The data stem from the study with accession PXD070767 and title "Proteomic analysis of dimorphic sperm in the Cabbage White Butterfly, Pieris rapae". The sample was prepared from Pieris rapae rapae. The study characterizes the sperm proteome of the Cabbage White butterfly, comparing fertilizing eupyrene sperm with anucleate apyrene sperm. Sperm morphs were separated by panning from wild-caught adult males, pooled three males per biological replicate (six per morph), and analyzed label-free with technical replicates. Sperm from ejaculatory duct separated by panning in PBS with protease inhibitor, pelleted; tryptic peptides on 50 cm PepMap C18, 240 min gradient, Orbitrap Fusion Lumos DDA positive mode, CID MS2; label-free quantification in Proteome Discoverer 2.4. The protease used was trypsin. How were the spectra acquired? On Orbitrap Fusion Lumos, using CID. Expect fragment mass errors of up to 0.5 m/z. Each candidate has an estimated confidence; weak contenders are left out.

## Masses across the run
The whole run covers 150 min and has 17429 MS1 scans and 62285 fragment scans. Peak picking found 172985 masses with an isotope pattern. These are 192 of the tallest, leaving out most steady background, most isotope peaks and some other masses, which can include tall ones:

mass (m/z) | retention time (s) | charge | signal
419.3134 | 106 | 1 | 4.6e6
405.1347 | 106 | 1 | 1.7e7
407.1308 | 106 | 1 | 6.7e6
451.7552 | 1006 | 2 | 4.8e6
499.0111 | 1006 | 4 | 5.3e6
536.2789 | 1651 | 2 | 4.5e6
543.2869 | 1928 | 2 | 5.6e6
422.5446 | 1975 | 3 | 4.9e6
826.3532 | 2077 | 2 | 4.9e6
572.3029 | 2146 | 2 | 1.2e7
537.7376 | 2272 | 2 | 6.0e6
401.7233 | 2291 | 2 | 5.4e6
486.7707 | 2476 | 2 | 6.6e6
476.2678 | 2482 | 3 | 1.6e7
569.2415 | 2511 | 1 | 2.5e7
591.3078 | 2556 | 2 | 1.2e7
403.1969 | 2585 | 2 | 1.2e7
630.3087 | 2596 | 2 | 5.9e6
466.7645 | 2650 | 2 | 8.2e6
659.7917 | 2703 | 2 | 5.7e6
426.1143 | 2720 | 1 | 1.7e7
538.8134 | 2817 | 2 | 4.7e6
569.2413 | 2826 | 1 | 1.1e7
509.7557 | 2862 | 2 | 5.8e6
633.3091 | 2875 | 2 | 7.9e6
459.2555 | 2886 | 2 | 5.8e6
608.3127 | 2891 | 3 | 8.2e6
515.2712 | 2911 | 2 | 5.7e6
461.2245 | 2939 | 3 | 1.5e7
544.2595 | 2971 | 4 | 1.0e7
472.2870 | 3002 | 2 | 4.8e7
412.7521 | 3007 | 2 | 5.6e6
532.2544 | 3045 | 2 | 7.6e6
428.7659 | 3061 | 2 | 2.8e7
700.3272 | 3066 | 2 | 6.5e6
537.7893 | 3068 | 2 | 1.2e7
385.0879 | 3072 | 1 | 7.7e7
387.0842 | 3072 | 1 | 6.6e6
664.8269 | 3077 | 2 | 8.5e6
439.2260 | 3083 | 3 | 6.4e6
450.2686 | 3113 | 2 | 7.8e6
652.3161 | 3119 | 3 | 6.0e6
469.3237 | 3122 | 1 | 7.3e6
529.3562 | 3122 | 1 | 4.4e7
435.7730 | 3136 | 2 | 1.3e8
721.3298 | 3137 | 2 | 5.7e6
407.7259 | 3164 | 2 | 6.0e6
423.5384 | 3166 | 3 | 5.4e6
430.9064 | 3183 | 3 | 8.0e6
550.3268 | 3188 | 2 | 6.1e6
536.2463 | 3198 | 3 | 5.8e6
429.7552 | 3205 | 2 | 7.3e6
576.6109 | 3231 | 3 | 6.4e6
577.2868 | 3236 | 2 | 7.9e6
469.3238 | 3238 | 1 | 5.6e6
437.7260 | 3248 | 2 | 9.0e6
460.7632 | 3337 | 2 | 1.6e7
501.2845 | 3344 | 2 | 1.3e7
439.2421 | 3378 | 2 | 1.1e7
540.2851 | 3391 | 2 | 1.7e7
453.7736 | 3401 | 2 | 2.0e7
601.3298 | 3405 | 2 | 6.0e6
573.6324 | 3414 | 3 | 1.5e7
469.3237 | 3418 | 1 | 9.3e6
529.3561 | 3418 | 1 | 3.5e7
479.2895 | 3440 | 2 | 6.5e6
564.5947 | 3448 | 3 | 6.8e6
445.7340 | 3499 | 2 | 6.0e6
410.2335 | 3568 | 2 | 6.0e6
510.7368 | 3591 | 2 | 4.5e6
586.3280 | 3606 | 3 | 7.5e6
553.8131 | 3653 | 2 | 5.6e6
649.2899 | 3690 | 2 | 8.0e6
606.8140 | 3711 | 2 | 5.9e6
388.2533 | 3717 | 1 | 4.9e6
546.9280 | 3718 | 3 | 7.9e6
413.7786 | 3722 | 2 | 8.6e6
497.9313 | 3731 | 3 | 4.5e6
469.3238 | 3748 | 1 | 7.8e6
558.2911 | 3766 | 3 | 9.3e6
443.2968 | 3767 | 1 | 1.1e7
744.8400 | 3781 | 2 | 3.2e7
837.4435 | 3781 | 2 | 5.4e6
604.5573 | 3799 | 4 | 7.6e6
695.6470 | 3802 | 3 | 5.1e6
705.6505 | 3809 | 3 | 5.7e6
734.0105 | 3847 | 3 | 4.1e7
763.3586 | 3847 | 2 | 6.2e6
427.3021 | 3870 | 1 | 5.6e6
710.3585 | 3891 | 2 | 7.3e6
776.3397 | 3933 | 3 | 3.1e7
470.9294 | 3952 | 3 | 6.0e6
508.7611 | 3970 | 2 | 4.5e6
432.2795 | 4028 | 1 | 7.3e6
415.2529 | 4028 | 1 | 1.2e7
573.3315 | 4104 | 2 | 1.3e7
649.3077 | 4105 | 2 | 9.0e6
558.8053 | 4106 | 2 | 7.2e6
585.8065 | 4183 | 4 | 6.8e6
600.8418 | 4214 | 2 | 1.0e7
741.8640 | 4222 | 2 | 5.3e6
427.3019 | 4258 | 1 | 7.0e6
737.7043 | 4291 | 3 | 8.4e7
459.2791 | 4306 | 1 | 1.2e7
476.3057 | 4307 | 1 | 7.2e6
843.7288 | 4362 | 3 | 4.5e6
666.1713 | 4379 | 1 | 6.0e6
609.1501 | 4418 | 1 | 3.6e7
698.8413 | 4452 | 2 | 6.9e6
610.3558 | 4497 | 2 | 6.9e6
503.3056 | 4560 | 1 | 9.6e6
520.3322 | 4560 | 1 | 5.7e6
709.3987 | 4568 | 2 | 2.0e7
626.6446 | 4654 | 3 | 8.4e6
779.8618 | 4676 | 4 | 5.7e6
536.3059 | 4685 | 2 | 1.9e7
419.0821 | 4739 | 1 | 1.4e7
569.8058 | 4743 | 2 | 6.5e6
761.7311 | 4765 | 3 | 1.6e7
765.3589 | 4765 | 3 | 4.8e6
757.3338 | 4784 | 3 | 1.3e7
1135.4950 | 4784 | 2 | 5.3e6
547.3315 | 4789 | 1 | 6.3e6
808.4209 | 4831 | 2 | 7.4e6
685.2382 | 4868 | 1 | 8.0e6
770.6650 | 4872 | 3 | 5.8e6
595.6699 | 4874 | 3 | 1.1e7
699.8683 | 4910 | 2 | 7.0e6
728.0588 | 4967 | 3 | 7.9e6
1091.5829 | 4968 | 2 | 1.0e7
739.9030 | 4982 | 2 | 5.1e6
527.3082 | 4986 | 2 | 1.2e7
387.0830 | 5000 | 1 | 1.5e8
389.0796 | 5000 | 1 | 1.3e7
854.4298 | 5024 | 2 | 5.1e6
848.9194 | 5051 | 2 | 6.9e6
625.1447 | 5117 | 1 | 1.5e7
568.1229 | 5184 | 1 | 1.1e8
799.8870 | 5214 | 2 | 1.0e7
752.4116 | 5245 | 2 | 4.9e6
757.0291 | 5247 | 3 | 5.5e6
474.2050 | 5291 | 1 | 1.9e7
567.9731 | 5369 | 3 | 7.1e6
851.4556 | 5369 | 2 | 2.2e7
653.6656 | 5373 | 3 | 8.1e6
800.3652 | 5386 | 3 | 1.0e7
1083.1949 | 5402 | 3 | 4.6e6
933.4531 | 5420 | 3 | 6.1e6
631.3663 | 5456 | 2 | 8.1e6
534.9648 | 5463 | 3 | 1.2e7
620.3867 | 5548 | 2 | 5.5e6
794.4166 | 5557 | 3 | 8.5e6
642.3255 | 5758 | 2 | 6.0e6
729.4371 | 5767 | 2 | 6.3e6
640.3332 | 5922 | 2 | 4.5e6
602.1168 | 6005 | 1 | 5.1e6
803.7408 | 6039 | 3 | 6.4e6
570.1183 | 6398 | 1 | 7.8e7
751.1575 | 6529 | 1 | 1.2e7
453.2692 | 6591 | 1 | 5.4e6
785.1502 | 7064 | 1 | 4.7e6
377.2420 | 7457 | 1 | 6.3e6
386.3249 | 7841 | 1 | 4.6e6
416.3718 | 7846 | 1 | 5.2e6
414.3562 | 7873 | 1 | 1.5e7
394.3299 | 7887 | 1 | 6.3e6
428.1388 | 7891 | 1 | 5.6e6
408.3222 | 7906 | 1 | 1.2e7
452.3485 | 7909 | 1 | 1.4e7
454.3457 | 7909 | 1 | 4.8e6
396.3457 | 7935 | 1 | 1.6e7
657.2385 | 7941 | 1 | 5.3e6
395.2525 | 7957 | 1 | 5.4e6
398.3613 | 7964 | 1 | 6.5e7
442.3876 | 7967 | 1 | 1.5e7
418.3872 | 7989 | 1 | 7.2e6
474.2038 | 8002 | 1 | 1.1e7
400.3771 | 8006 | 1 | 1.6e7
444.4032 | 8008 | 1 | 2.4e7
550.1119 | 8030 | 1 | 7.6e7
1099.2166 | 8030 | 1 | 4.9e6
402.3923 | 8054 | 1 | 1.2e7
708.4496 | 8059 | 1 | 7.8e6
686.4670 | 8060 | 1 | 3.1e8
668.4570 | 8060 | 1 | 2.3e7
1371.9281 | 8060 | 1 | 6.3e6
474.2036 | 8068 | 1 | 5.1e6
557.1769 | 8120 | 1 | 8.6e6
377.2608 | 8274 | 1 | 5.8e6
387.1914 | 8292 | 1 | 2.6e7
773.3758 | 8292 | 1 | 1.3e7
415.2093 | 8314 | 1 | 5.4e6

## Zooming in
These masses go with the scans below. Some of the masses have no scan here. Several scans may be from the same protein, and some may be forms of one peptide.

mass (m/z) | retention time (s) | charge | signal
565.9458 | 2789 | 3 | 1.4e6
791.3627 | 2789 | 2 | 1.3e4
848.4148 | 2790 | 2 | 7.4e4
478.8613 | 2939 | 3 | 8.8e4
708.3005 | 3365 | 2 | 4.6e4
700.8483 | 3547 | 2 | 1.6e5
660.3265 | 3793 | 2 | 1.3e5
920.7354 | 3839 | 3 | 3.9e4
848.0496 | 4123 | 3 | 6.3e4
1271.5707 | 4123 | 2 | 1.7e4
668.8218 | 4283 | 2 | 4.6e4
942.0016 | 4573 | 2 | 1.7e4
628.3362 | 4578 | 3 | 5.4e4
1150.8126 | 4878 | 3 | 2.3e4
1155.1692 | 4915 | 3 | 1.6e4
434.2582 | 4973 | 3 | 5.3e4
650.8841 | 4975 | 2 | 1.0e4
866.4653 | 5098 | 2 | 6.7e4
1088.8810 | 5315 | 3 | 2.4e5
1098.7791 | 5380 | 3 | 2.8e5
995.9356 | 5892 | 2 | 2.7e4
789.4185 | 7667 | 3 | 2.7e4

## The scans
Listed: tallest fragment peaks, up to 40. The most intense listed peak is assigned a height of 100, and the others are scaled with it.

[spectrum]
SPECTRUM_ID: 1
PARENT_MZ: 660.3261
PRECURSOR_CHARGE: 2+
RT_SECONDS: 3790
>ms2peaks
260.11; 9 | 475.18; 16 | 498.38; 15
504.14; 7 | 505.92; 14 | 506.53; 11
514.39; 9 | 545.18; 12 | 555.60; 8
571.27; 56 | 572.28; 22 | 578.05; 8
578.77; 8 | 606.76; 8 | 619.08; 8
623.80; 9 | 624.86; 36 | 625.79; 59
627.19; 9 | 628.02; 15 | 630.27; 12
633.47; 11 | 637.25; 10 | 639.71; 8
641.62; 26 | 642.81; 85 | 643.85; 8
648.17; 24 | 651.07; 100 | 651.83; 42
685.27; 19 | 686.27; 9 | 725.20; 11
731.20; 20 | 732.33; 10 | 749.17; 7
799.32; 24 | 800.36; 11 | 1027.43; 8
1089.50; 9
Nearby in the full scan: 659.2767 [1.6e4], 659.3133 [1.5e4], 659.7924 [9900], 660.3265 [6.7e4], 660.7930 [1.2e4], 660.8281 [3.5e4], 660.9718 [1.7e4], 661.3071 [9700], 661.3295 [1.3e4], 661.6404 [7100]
Fragment annotation: y2 +LK (260.11), y5 +PDV (571.27), y6 +N (685.27), y7 +N (799.32), y9 +DL (1027.43), y9++ (514.39), b6 (749.17), b4-NH3 (504.14), b6-H2O (731.20), parent-H2O++ (651.07), y5 isotope (572.28), y6 isotope (686.27), b6-H2O isotope (732.33), y7 isotope (800.36)
Putative IDs: {"EYDLNNPDVLK": 0.99}
From: RIB43A-like with coiled-coils protein 2 (PIBRA_LOCUS11119, A0A9P0TTQ4, Pieris brassicae)

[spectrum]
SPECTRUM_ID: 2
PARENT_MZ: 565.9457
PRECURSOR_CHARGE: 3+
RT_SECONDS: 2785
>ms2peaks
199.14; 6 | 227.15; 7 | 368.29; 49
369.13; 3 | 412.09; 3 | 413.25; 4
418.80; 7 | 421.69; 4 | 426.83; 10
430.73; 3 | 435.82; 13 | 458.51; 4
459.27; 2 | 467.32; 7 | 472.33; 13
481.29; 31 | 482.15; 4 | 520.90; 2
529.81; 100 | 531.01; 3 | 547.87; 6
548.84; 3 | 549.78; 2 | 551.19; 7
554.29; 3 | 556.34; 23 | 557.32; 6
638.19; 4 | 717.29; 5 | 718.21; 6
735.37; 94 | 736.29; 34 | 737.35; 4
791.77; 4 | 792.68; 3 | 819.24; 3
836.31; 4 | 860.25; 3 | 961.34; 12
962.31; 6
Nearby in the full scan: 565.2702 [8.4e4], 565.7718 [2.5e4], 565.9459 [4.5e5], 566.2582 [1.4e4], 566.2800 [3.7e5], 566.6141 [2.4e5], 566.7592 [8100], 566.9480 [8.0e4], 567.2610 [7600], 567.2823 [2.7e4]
Fragment annotation: y6 (638.19), y7++ +P (368.29), y8 +T (836.31), y8++ (418.80), y14++ (791.77), b2 +LI (227.15), b7 (860.25), b7++ (430.73), b8 +T (961.34), b8++ (481.29), b9++ +P (529.81), b8-H2O++ (472.33), a2 (199.14), y7 or y13++ (735.37), b8 isotope (962.31)
Putative IDs: {"LIDKETC[+57.0215]TPGESFAK": 0.90}
From: Pacifastin domain-containing protein (PMACD_LOCUS7786, A0A821ST12, Pieris macdunnoughi)

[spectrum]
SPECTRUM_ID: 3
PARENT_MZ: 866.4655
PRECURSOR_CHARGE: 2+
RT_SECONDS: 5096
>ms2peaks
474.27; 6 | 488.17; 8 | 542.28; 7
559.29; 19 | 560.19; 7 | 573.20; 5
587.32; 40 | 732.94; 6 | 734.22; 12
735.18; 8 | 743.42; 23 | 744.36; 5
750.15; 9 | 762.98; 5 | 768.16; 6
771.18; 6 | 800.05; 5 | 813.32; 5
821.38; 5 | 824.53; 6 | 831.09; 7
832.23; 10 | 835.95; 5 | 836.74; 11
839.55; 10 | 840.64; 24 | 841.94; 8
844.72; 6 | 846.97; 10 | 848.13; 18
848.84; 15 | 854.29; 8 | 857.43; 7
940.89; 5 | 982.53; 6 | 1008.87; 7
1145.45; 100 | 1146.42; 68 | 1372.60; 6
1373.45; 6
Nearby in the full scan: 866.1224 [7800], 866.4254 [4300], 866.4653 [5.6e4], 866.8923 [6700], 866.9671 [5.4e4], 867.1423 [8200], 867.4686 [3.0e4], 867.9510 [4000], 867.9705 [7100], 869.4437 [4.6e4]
Fragment annotation: y6 (734.22), y10 (1145.45), y10++ (573.20), y13 +GGL (1372.60), b5 (474.27), b6 +L (587.32), b8 +PS (771.18), a6 (559.29), y14++ or a8 (743.42), y10 isotope (1146.42), y13 isotope (1373.45)
Putative IDs: {"VFLGGLPSNITETDLR": 0.90}
From: RRM domain-containing protein (PIBRA_LOCUS3846, A0A9P0T582, Pieris brassicae)

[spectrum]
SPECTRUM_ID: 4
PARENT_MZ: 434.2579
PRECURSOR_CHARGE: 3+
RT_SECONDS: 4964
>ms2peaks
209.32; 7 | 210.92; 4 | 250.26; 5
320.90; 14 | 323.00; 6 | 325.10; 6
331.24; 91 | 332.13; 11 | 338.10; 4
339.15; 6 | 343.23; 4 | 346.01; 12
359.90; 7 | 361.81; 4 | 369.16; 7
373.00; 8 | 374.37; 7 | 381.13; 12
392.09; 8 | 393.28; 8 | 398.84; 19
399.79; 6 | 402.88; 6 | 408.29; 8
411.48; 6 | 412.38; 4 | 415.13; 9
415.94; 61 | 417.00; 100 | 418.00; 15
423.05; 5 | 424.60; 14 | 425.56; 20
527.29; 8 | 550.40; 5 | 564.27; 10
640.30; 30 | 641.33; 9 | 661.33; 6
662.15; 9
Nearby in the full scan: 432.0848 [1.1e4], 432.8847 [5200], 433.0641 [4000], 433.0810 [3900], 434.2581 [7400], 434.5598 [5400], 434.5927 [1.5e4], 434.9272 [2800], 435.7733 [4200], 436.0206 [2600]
Fragment annotation: y3 +LER (417.00), y4 +F (564.27), y5 +P (661.33), y5++ (331.24), b5 (527.29), b6 +L (640.30), b6++ (320.90), b7++ +P (369.16), y3 isotope (418.00), b6 isotope (641.33)
Putative IDs: {"KIGIDLPFLER": 0.98}
From: RIB43A-like with coiled-coils protein 2 (PIBRA_LOCUS11119, A0A9P0TTQ4, Pieris brassicae)

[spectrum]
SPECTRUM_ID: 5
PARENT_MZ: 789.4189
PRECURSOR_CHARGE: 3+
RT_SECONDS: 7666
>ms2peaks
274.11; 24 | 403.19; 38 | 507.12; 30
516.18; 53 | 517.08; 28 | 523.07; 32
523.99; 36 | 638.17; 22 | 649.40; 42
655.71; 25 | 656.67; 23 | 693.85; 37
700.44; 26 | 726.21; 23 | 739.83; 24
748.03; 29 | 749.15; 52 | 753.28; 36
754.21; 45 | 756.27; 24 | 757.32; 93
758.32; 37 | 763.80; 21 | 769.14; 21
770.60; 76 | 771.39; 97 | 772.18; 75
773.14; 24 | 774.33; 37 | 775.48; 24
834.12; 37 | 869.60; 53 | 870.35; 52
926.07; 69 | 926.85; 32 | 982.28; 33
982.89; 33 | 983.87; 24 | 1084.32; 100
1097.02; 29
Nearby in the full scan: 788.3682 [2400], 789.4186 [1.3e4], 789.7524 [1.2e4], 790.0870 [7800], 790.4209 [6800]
Fragment annotation: y2 +VR (274.11), y3 +E (403.19), y4 +L (516.18), y6 +AL (700.44), y7 +G (757.32), y19++ (1084.32), b6 (638.17), b13++ (749.15), b15++ +LG (834.12), b16++ +A (869.60), b17++ +L (926.07), b18++ +L (982.89), b20++ +EV (1097.02), y13++ or b13-H2O++ (739.83), y7 isotope (758.32)
Putative IDs: {"AQPQNVYSFIANYLGALLEVR": 0.99}
From: RIIa domain-containing protein (PMACD_LOCUS5130, A0A821QSB6, Pieris macdunnoughi)

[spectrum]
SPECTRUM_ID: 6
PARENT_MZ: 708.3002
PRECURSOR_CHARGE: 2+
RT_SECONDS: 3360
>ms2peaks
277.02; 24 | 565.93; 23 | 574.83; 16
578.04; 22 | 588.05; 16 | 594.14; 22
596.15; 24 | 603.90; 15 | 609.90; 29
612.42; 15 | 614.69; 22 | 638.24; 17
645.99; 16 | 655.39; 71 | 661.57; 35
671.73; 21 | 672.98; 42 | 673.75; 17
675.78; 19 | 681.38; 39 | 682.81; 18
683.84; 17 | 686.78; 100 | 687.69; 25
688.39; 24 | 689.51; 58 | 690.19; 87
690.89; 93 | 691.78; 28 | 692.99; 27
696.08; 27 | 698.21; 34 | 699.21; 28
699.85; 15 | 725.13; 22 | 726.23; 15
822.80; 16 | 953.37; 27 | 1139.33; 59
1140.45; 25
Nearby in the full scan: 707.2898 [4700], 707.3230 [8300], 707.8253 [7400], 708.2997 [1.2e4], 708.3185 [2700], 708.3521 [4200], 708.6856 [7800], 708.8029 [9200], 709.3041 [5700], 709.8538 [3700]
Fragment annotation: y4 (596.15), y5 +E (725.13), y7 +DL (953.37), y9 +GE (1139.33), b2 +FE (277.02), b5 +GED (578.04), y9 isotope (1140.45)
Putative IDs: {"FEGEDLEYEER": 0.99}
From: RIB43A-like with coiled-coils protein 2 (PIBRA_LOCUS11119, A0A9P0TTQ4, Pieris brassicae)

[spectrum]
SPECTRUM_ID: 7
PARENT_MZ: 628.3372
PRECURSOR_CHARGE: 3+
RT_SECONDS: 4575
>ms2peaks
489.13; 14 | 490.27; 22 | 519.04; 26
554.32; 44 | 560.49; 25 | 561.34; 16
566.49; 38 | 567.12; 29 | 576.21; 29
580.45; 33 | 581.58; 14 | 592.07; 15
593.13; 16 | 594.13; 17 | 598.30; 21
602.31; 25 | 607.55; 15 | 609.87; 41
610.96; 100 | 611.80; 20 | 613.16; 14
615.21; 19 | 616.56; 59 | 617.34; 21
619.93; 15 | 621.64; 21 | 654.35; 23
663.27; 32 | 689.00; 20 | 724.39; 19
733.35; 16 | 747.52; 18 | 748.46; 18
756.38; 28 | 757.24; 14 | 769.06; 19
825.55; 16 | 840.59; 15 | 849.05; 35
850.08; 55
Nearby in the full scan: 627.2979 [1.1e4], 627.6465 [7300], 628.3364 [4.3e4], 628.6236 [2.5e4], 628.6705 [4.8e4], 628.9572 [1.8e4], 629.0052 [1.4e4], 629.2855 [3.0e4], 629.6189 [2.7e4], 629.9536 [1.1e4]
Fragment annotation: y5 (489.13), y6 +S (576.21), y7 +S (663.27), y13++ (580.45), b14++ (490.27), b16++ +GA (554.32), b17++ +L (610.96), b18++ +S (654.35), b20++ +SA (733.35), b21++ +A (769.06), b22++ +L (825.55), b11 or b20-H2O++ (724.39)
Putative IDs: {"GGGAGAGGAAPALAGALSSAALSK": 0.60}
From: RRM domain-containing protein (PIBRA_LOCUS3846, A0A9P0T582, Pieris brassicae), if the peptide is right

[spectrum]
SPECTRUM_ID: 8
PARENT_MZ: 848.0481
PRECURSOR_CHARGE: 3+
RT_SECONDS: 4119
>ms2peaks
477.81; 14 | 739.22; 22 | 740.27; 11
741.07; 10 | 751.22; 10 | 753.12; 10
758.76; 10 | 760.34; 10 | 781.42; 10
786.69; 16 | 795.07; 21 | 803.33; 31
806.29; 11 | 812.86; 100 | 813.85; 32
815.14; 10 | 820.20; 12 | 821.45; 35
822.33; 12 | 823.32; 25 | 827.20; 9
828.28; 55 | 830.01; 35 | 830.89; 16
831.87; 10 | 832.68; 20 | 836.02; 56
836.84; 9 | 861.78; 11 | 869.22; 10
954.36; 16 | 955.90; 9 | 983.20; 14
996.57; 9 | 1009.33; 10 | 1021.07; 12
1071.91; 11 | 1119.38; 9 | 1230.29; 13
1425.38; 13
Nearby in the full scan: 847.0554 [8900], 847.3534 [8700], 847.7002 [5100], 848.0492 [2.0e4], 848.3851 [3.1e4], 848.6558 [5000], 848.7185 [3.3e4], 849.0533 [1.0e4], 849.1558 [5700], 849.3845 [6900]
Fragment annotation: y6 (739.22), y8 +SQ (954.36), y8++ (477.81), y13++ (812.86), y14++ +P (861.78), b7 (820.20), b12 (1425.38), b13++ +Y (795.07), y6 isotope (740.27)
Putative IDs: {"EVVYNNTPTDEYYSQFNTTTR": 0.90}
From: RIB43A-like with coiled-coils protein 2 (PIBRA_LOCUS11119, A0A9P0TTQ4, Pieris brassicae)

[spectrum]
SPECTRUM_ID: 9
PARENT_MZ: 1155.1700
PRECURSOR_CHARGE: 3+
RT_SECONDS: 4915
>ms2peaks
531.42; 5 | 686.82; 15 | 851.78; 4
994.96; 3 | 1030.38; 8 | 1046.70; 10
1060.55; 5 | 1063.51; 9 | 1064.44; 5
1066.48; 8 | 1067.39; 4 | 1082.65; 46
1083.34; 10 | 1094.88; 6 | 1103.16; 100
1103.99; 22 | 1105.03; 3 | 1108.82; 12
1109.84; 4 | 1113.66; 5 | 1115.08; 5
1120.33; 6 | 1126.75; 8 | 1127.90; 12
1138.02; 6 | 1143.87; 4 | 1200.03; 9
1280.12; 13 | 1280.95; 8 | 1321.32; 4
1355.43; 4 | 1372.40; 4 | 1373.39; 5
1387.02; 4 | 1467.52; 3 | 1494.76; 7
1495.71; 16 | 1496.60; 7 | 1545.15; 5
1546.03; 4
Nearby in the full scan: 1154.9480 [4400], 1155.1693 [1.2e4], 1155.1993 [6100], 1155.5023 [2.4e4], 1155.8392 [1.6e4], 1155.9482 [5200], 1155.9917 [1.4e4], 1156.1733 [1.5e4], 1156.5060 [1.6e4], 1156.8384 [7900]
Fragment annotation: y19++ (1126.75), y20++ +F (1200.03), y21++ +C[+57.0215] (1280.12), y27+++ (1063.51), y11++ or b11++ (686.82), y18++ or b18++ (1046.70)
Putative IDs: {"LYVVGC[+57.0215]NVC[+57.0215]FC[+57.0215]PSSGYLDPNLC[+57.0215]TQNTC[+57.0215]HK": 0.90}
From: Pacifastin domain-containing protein (PMACD_LOCUS7786, A0A821ST12, Pieris macdunnoughi)

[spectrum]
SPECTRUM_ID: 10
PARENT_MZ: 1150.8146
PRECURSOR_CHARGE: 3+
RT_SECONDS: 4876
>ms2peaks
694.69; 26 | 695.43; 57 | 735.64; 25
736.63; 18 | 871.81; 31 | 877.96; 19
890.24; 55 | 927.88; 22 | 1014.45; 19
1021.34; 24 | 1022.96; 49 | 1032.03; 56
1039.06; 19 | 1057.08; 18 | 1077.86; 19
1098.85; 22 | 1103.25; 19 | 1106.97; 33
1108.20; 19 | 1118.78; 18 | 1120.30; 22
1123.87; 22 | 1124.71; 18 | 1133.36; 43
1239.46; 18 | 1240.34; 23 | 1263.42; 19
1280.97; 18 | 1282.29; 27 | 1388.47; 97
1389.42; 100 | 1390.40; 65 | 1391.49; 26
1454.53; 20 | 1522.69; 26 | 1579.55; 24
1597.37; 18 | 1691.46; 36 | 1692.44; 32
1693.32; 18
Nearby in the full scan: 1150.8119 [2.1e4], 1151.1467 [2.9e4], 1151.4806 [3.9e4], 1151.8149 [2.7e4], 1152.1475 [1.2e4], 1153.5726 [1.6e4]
Fragment annotation: y6 (890.24), y10 (1388.47), y10++ (694.69), y13 +SSE (1691.46), y14++ +Y (927.88), y16++ +NW (1077.86), y17++ +G (1106.97), b11 (1239.46), b18++ (1032.03), b22++ (1280.97), b18-H2O++ (1022.96), b9-H2O or y15++ (1021.34), y25++ or b25++ (1522.69), b26++ or b14-NH3 (1579.55), y10 isotope (1389.42), y13 isotope (1692.44)
Putative IDs: {"RSYNVDGSC[+57.0215]EAGNWYSSEPC[+57.0215]QIC[+57.0215]YC[+57.0215]IFK": 0.90}
From: Pacifastin domain-containing protein (PMACD_LOCUS7786, A0A821ST12, Pieris macdunnoughi)

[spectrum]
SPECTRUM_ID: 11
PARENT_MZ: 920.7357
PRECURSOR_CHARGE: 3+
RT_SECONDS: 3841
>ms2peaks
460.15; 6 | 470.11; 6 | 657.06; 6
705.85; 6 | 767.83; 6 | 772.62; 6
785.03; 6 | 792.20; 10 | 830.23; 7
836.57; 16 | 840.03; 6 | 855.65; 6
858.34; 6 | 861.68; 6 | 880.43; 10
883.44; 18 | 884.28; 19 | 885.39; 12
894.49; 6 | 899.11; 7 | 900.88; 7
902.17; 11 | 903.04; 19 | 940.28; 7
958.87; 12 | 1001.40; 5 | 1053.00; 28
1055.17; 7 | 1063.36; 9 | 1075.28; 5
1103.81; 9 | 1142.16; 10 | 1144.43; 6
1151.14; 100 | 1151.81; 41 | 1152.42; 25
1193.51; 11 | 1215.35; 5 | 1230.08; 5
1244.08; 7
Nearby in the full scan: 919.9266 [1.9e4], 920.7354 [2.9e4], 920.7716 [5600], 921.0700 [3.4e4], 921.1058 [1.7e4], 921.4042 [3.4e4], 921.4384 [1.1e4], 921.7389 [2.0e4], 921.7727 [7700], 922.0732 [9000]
Fragment annotation: y12++ (772.62), y13++ +Q (836.57), y16++ +SSA (958.87), y18++ +GM (1053.00), y20++ +PV (1151.14), y20+++ (767.83), y22++ +GE (1244.08), b5 (460.15), b17++ (840.03), y20-H2O++ (1142.16)
Putative IDs: {"ASDGEPVGMSSAQKFEGEDLEYEER": 0.90}
From: RIB43A-like with coiled-coils protein 2 (PIBRA_LOCUS11119, A0A9P0TTQ4, Pieris brassicae)

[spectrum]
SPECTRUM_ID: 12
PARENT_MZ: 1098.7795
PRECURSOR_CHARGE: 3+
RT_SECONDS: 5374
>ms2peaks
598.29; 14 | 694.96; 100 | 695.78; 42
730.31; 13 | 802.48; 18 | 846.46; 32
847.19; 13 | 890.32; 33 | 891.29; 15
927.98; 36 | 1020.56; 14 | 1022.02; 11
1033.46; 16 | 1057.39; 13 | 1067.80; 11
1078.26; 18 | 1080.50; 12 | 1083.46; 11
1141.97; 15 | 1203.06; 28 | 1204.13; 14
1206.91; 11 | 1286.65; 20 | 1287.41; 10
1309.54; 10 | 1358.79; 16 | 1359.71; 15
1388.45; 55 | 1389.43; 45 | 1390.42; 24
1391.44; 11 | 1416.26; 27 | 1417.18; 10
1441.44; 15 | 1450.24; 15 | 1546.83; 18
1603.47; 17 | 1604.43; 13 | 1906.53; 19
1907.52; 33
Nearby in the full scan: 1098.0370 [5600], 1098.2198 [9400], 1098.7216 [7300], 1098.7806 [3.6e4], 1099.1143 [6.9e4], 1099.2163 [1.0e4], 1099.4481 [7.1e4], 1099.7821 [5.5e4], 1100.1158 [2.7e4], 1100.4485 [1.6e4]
Relative to scan 10, the neutral mass is about 156.11 Da lighter. Recurring here: scan 10's y6, y10, y10++, y14++ and y16++. Moved by the same mass, divided by the ion's charge: that scan's b11 to 1083.46 (b10 here), b22++ to 1203.06 (b21++ here).
Fragment annotation: y5 (730.31), y6 +C[+57.0215] (890.32), y10 (1388.45), y10++ (694.96), y13++ +SSE (846.46), y14++ +Y (927.98), y16++ +NW (1078.26), y18++ +AG (1141.97), y19++ +E (1206.91), y20++ +C[+57.0215] (1286.65), y22++ +GS (1358.79), y23++ +D (1416.26), b10 (1083.46), b14 (1603.47), b14++ (802.48), b17 +SSE (1906.53), b21++ (1203.06), y6 isotope (891.29), y10 isotope (1389.43)
Putative IDs: {"SYNVDGSC[+57.0215]EAGNWYSSEPC[+57.0215]QIC[+57.0215]YC[+57.0215]IFK": 0.99}
From: Pacifastin domain-containing protein (PMACD_LOCUS7786, A0A821ST12, Pieris macdunnoughi)

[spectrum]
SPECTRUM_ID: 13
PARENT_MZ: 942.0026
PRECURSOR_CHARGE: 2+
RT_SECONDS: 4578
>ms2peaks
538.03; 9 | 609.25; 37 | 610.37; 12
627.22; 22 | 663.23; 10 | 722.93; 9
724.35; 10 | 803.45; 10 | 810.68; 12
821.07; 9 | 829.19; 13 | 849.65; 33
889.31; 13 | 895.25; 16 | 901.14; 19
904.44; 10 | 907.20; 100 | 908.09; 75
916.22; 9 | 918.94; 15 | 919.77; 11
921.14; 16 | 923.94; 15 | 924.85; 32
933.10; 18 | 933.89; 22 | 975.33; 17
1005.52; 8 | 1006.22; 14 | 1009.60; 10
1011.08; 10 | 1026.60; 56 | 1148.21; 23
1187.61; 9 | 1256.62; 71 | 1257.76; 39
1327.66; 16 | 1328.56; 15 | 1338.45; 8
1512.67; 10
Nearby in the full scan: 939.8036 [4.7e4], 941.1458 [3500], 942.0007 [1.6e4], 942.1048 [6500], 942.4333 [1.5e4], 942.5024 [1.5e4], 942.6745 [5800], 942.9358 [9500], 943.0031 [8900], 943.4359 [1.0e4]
Fragment annotation: y7 (663.23), y10 +GAL (904.44), y11 +A (975.33), y14 +PAL (1256.62), y15 +A (1327.66), y18 +GGA (1512.67), y20++ +GA (821.07), b10 (627.22), b11 +P (724.35), b10-H2O (609.25), parent-H2O++ (933.10), b10-H2O isotope (610.37), y14 isotope (1257.76), y15 isotope (1328.56)
Putative IDs: {"GGGAGAGGAAPALAGALSSAALSK": 0.90}
From: RRM domain-containing protein (PIBRA_LOCUS3846, A0A9P0T582, Pieris brassicae)

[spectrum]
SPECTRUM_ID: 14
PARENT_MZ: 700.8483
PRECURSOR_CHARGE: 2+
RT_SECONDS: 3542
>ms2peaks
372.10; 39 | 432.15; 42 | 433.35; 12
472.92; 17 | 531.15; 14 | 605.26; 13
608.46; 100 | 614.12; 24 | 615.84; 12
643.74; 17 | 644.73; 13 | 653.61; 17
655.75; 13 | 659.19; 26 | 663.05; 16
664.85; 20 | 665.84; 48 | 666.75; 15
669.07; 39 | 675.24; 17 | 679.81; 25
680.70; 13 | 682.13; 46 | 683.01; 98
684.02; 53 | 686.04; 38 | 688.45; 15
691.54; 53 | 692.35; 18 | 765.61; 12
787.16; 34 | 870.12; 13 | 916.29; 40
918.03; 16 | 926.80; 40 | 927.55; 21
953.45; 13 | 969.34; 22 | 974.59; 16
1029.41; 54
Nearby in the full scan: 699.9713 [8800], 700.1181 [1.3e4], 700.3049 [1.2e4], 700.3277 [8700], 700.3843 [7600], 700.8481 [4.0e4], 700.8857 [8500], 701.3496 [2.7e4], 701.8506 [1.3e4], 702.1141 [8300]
Fragment annotation: y3 +QER (432.15), y4 +V (531.15), y5 +Q (659.19), y6 +Q (787.16), y7 +E (916.29), y8 +L (1029.41), y9++ +W (608.46), y10++ +A (643.74), b3 +NAW (372.10), b5 +LE (614.12), b8 +QQV (969.34), parent-H2O++ (691.54)
Putative IDs: {"NAWLEQQVQER": 0.99}
From: RIB43A-like with coiled-coils protein 2 (PIBRA_LOCUS11119, A0A9P0TTQ4, Pieris brassicae)

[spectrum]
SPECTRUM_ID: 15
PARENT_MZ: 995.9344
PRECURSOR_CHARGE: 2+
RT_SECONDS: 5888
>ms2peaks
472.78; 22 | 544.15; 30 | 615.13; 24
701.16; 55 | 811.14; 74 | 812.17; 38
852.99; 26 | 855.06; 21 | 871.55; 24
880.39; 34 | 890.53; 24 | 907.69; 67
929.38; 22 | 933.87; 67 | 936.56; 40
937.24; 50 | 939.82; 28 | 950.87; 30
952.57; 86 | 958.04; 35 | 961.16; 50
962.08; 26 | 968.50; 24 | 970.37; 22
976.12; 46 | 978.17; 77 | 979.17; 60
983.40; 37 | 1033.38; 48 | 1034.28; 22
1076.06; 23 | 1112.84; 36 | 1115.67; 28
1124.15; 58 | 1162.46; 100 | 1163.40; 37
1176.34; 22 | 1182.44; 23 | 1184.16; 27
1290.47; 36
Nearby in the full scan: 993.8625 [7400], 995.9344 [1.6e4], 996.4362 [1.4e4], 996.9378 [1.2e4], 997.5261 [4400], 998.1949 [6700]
Fragment annotation: y5 (701.16), y8 +GQF (1033.38), y9 +E (1162.46), b5 (544.15), b6 +A (615.13), b12 (1290.47), y8 isotope (1034.28), y9 isotope (1163.40)
Putative IDs: {"[+42.0106]-GDEEAATLEGQFYEFSR": 0.90}
From: Uncharacterized protein (PMACD_LOCUS465, A0A821L966, Pieris macdunnoughi)

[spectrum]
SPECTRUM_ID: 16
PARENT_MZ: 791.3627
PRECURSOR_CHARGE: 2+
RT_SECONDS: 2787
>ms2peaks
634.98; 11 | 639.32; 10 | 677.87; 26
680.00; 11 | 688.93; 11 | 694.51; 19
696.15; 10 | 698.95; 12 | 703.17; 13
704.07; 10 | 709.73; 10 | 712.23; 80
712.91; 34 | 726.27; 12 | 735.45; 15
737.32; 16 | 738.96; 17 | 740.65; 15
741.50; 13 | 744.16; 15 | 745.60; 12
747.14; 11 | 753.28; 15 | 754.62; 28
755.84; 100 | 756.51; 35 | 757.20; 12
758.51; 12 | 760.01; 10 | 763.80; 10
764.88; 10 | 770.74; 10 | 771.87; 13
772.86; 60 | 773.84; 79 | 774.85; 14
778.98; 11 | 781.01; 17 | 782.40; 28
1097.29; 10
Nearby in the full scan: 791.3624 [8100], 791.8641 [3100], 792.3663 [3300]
Fragment annotation: y7 (737.32), y14++ (712.23), parent-H2O++ (782.40)
Putative IDs: {"TGPGPASYNTEGMTAK": 0.90}
From: Uncharacterized protein (PIBRA_LOCUS9663, A0A9P0TQC1, Pieris brassicae)

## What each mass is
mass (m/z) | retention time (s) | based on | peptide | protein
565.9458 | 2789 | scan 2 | LIDKETC[+57.0215]TPGESFAK | Pacifastin domain-containing protein (A0A821ST12)
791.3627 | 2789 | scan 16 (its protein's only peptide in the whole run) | TGPGPASYNTEGMTAK | Uncharacterized protein (A0A9P0TQC1) (rests on one peptide)
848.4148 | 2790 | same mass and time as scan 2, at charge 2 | LIDKETC[+57.0215]TPGESFAK | Pacifastin domain-containing protein (A0A821ST12)
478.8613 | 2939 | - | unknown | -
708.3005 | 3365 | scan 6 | FEGEDLEYEER | RIB43A-like with coiled-coils protein 2 (A0A9P0TTQ4)
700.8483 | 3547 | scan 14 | NAWLEQQVQER | RIB43A-like with coiled-coils protein 2 (A0A9P0TTQ4)
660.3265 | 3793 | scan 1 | EYDLNNPDVLK | RIB43A-like with coiled-coils protein 2 (A0A9P0TTQ4)
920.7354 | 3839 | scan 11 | ASDGEPVGMSSAQKFEGEDLEYEER | RIB43A-like with coiled-coils protein 2 (A0A9P0TTQ4)
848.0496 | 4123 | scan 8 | EVVYNNTPTDEYYSQFNTTTR | RIB43A-like with coiled-coils protein 2 (A0A9P0TTQ4)
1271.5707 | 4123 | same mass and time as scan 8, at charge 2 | EVVYNNTPTDEYYSQFNTTTR | RIB43A-like with coiled-coils protein 2 (A0A9P0TTQ4)
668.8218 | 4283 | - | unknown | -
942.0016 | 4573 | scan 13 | GGGAGAGGAAPALAGALSSAALSK | RRM domain-containing protein (A0A9P0T582)
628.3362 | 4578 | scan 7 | GGGAGAGGAAPALAGALSSAALSK (uncertain) | RRM domain-containing protein (A0A9P0T582), if the peptide is right
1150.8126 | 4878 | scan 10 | RSYNVDGSC[+57.0215]EAGNWYSSEPC[+57.0215]QIC[+57.0215]YC[+57.0215]IFK | Pacifastin domain-containing protein (A0A821ST12)
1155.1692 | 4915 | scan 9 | LYVVGC[+57.0215]NVC[+57.0215]FC[+57.0215]PSSGYLDPNLC[+57.0215]TQNTC[+57.0215]HK | Pacifastin domain-containing protein (A0A821ST12)
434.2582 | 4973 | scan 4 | KIGIDLPFLER | RIB43A-like with coiled-coils protein 2 (A0A9P0TTQ4)
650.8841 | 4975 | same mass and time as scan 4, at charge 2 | KIGIDLPFLER | RIB43A-like with coiled-coils protein 2 (A0A9P0TTQ4)
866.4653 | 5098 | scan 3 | VFLGGLPSNITETDLR | RRM domain-containing protein (A0A9P0T582)
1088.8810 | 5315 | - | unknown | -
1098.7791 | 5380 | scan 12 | SYNVDGSC[+57.0215]EAGNWYSSEPC[+57.0215]QIC[+57.0215]YC[+57.0215]IFK | Pacifastin domain-containing protein (A0A821ST12)
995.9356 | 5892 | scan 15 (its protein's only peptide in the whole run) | [+42.0106]-GDEEAATLEGQFYEFSR | Uncharacterized protein (A0A821L966) (rests on one peptide)
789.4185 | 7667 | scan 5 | AQPQNVYSFIANYLGALLEVR | RIIa domain-containing protein (A0A821QSB6)

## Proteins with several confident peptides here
- Scans 1, 4, 6, 8, 11 and 14: 6 peptides of RIB43A-like with coiled-coils protein 2 (PIBRA_LOCUS11119, A0A9P0TTQ4, Pieris brassicae). These scans cover residues 39-49, 112-122, 129-153, 162-172 and 360-380 of its 380 residues.
- Scans 2, 9, 10 and 12: 4 peptides of Pacifastin domain-containing protein (PMACD_LOCUS7786, A0A821ST12, Pieris macdunnoughi). These scans cover residues 53-80, 219-233 and 370-398 of its 710 residues.
- Scans 3 and 13: 2 peptides of RRM domain-containing protein (PIBRA_LOCUS3846, A0A9P0T582, Pieris brassicae). These scans cover residues 105-120 and 357-380 of its 414 residues. Scan 7 may belong here too.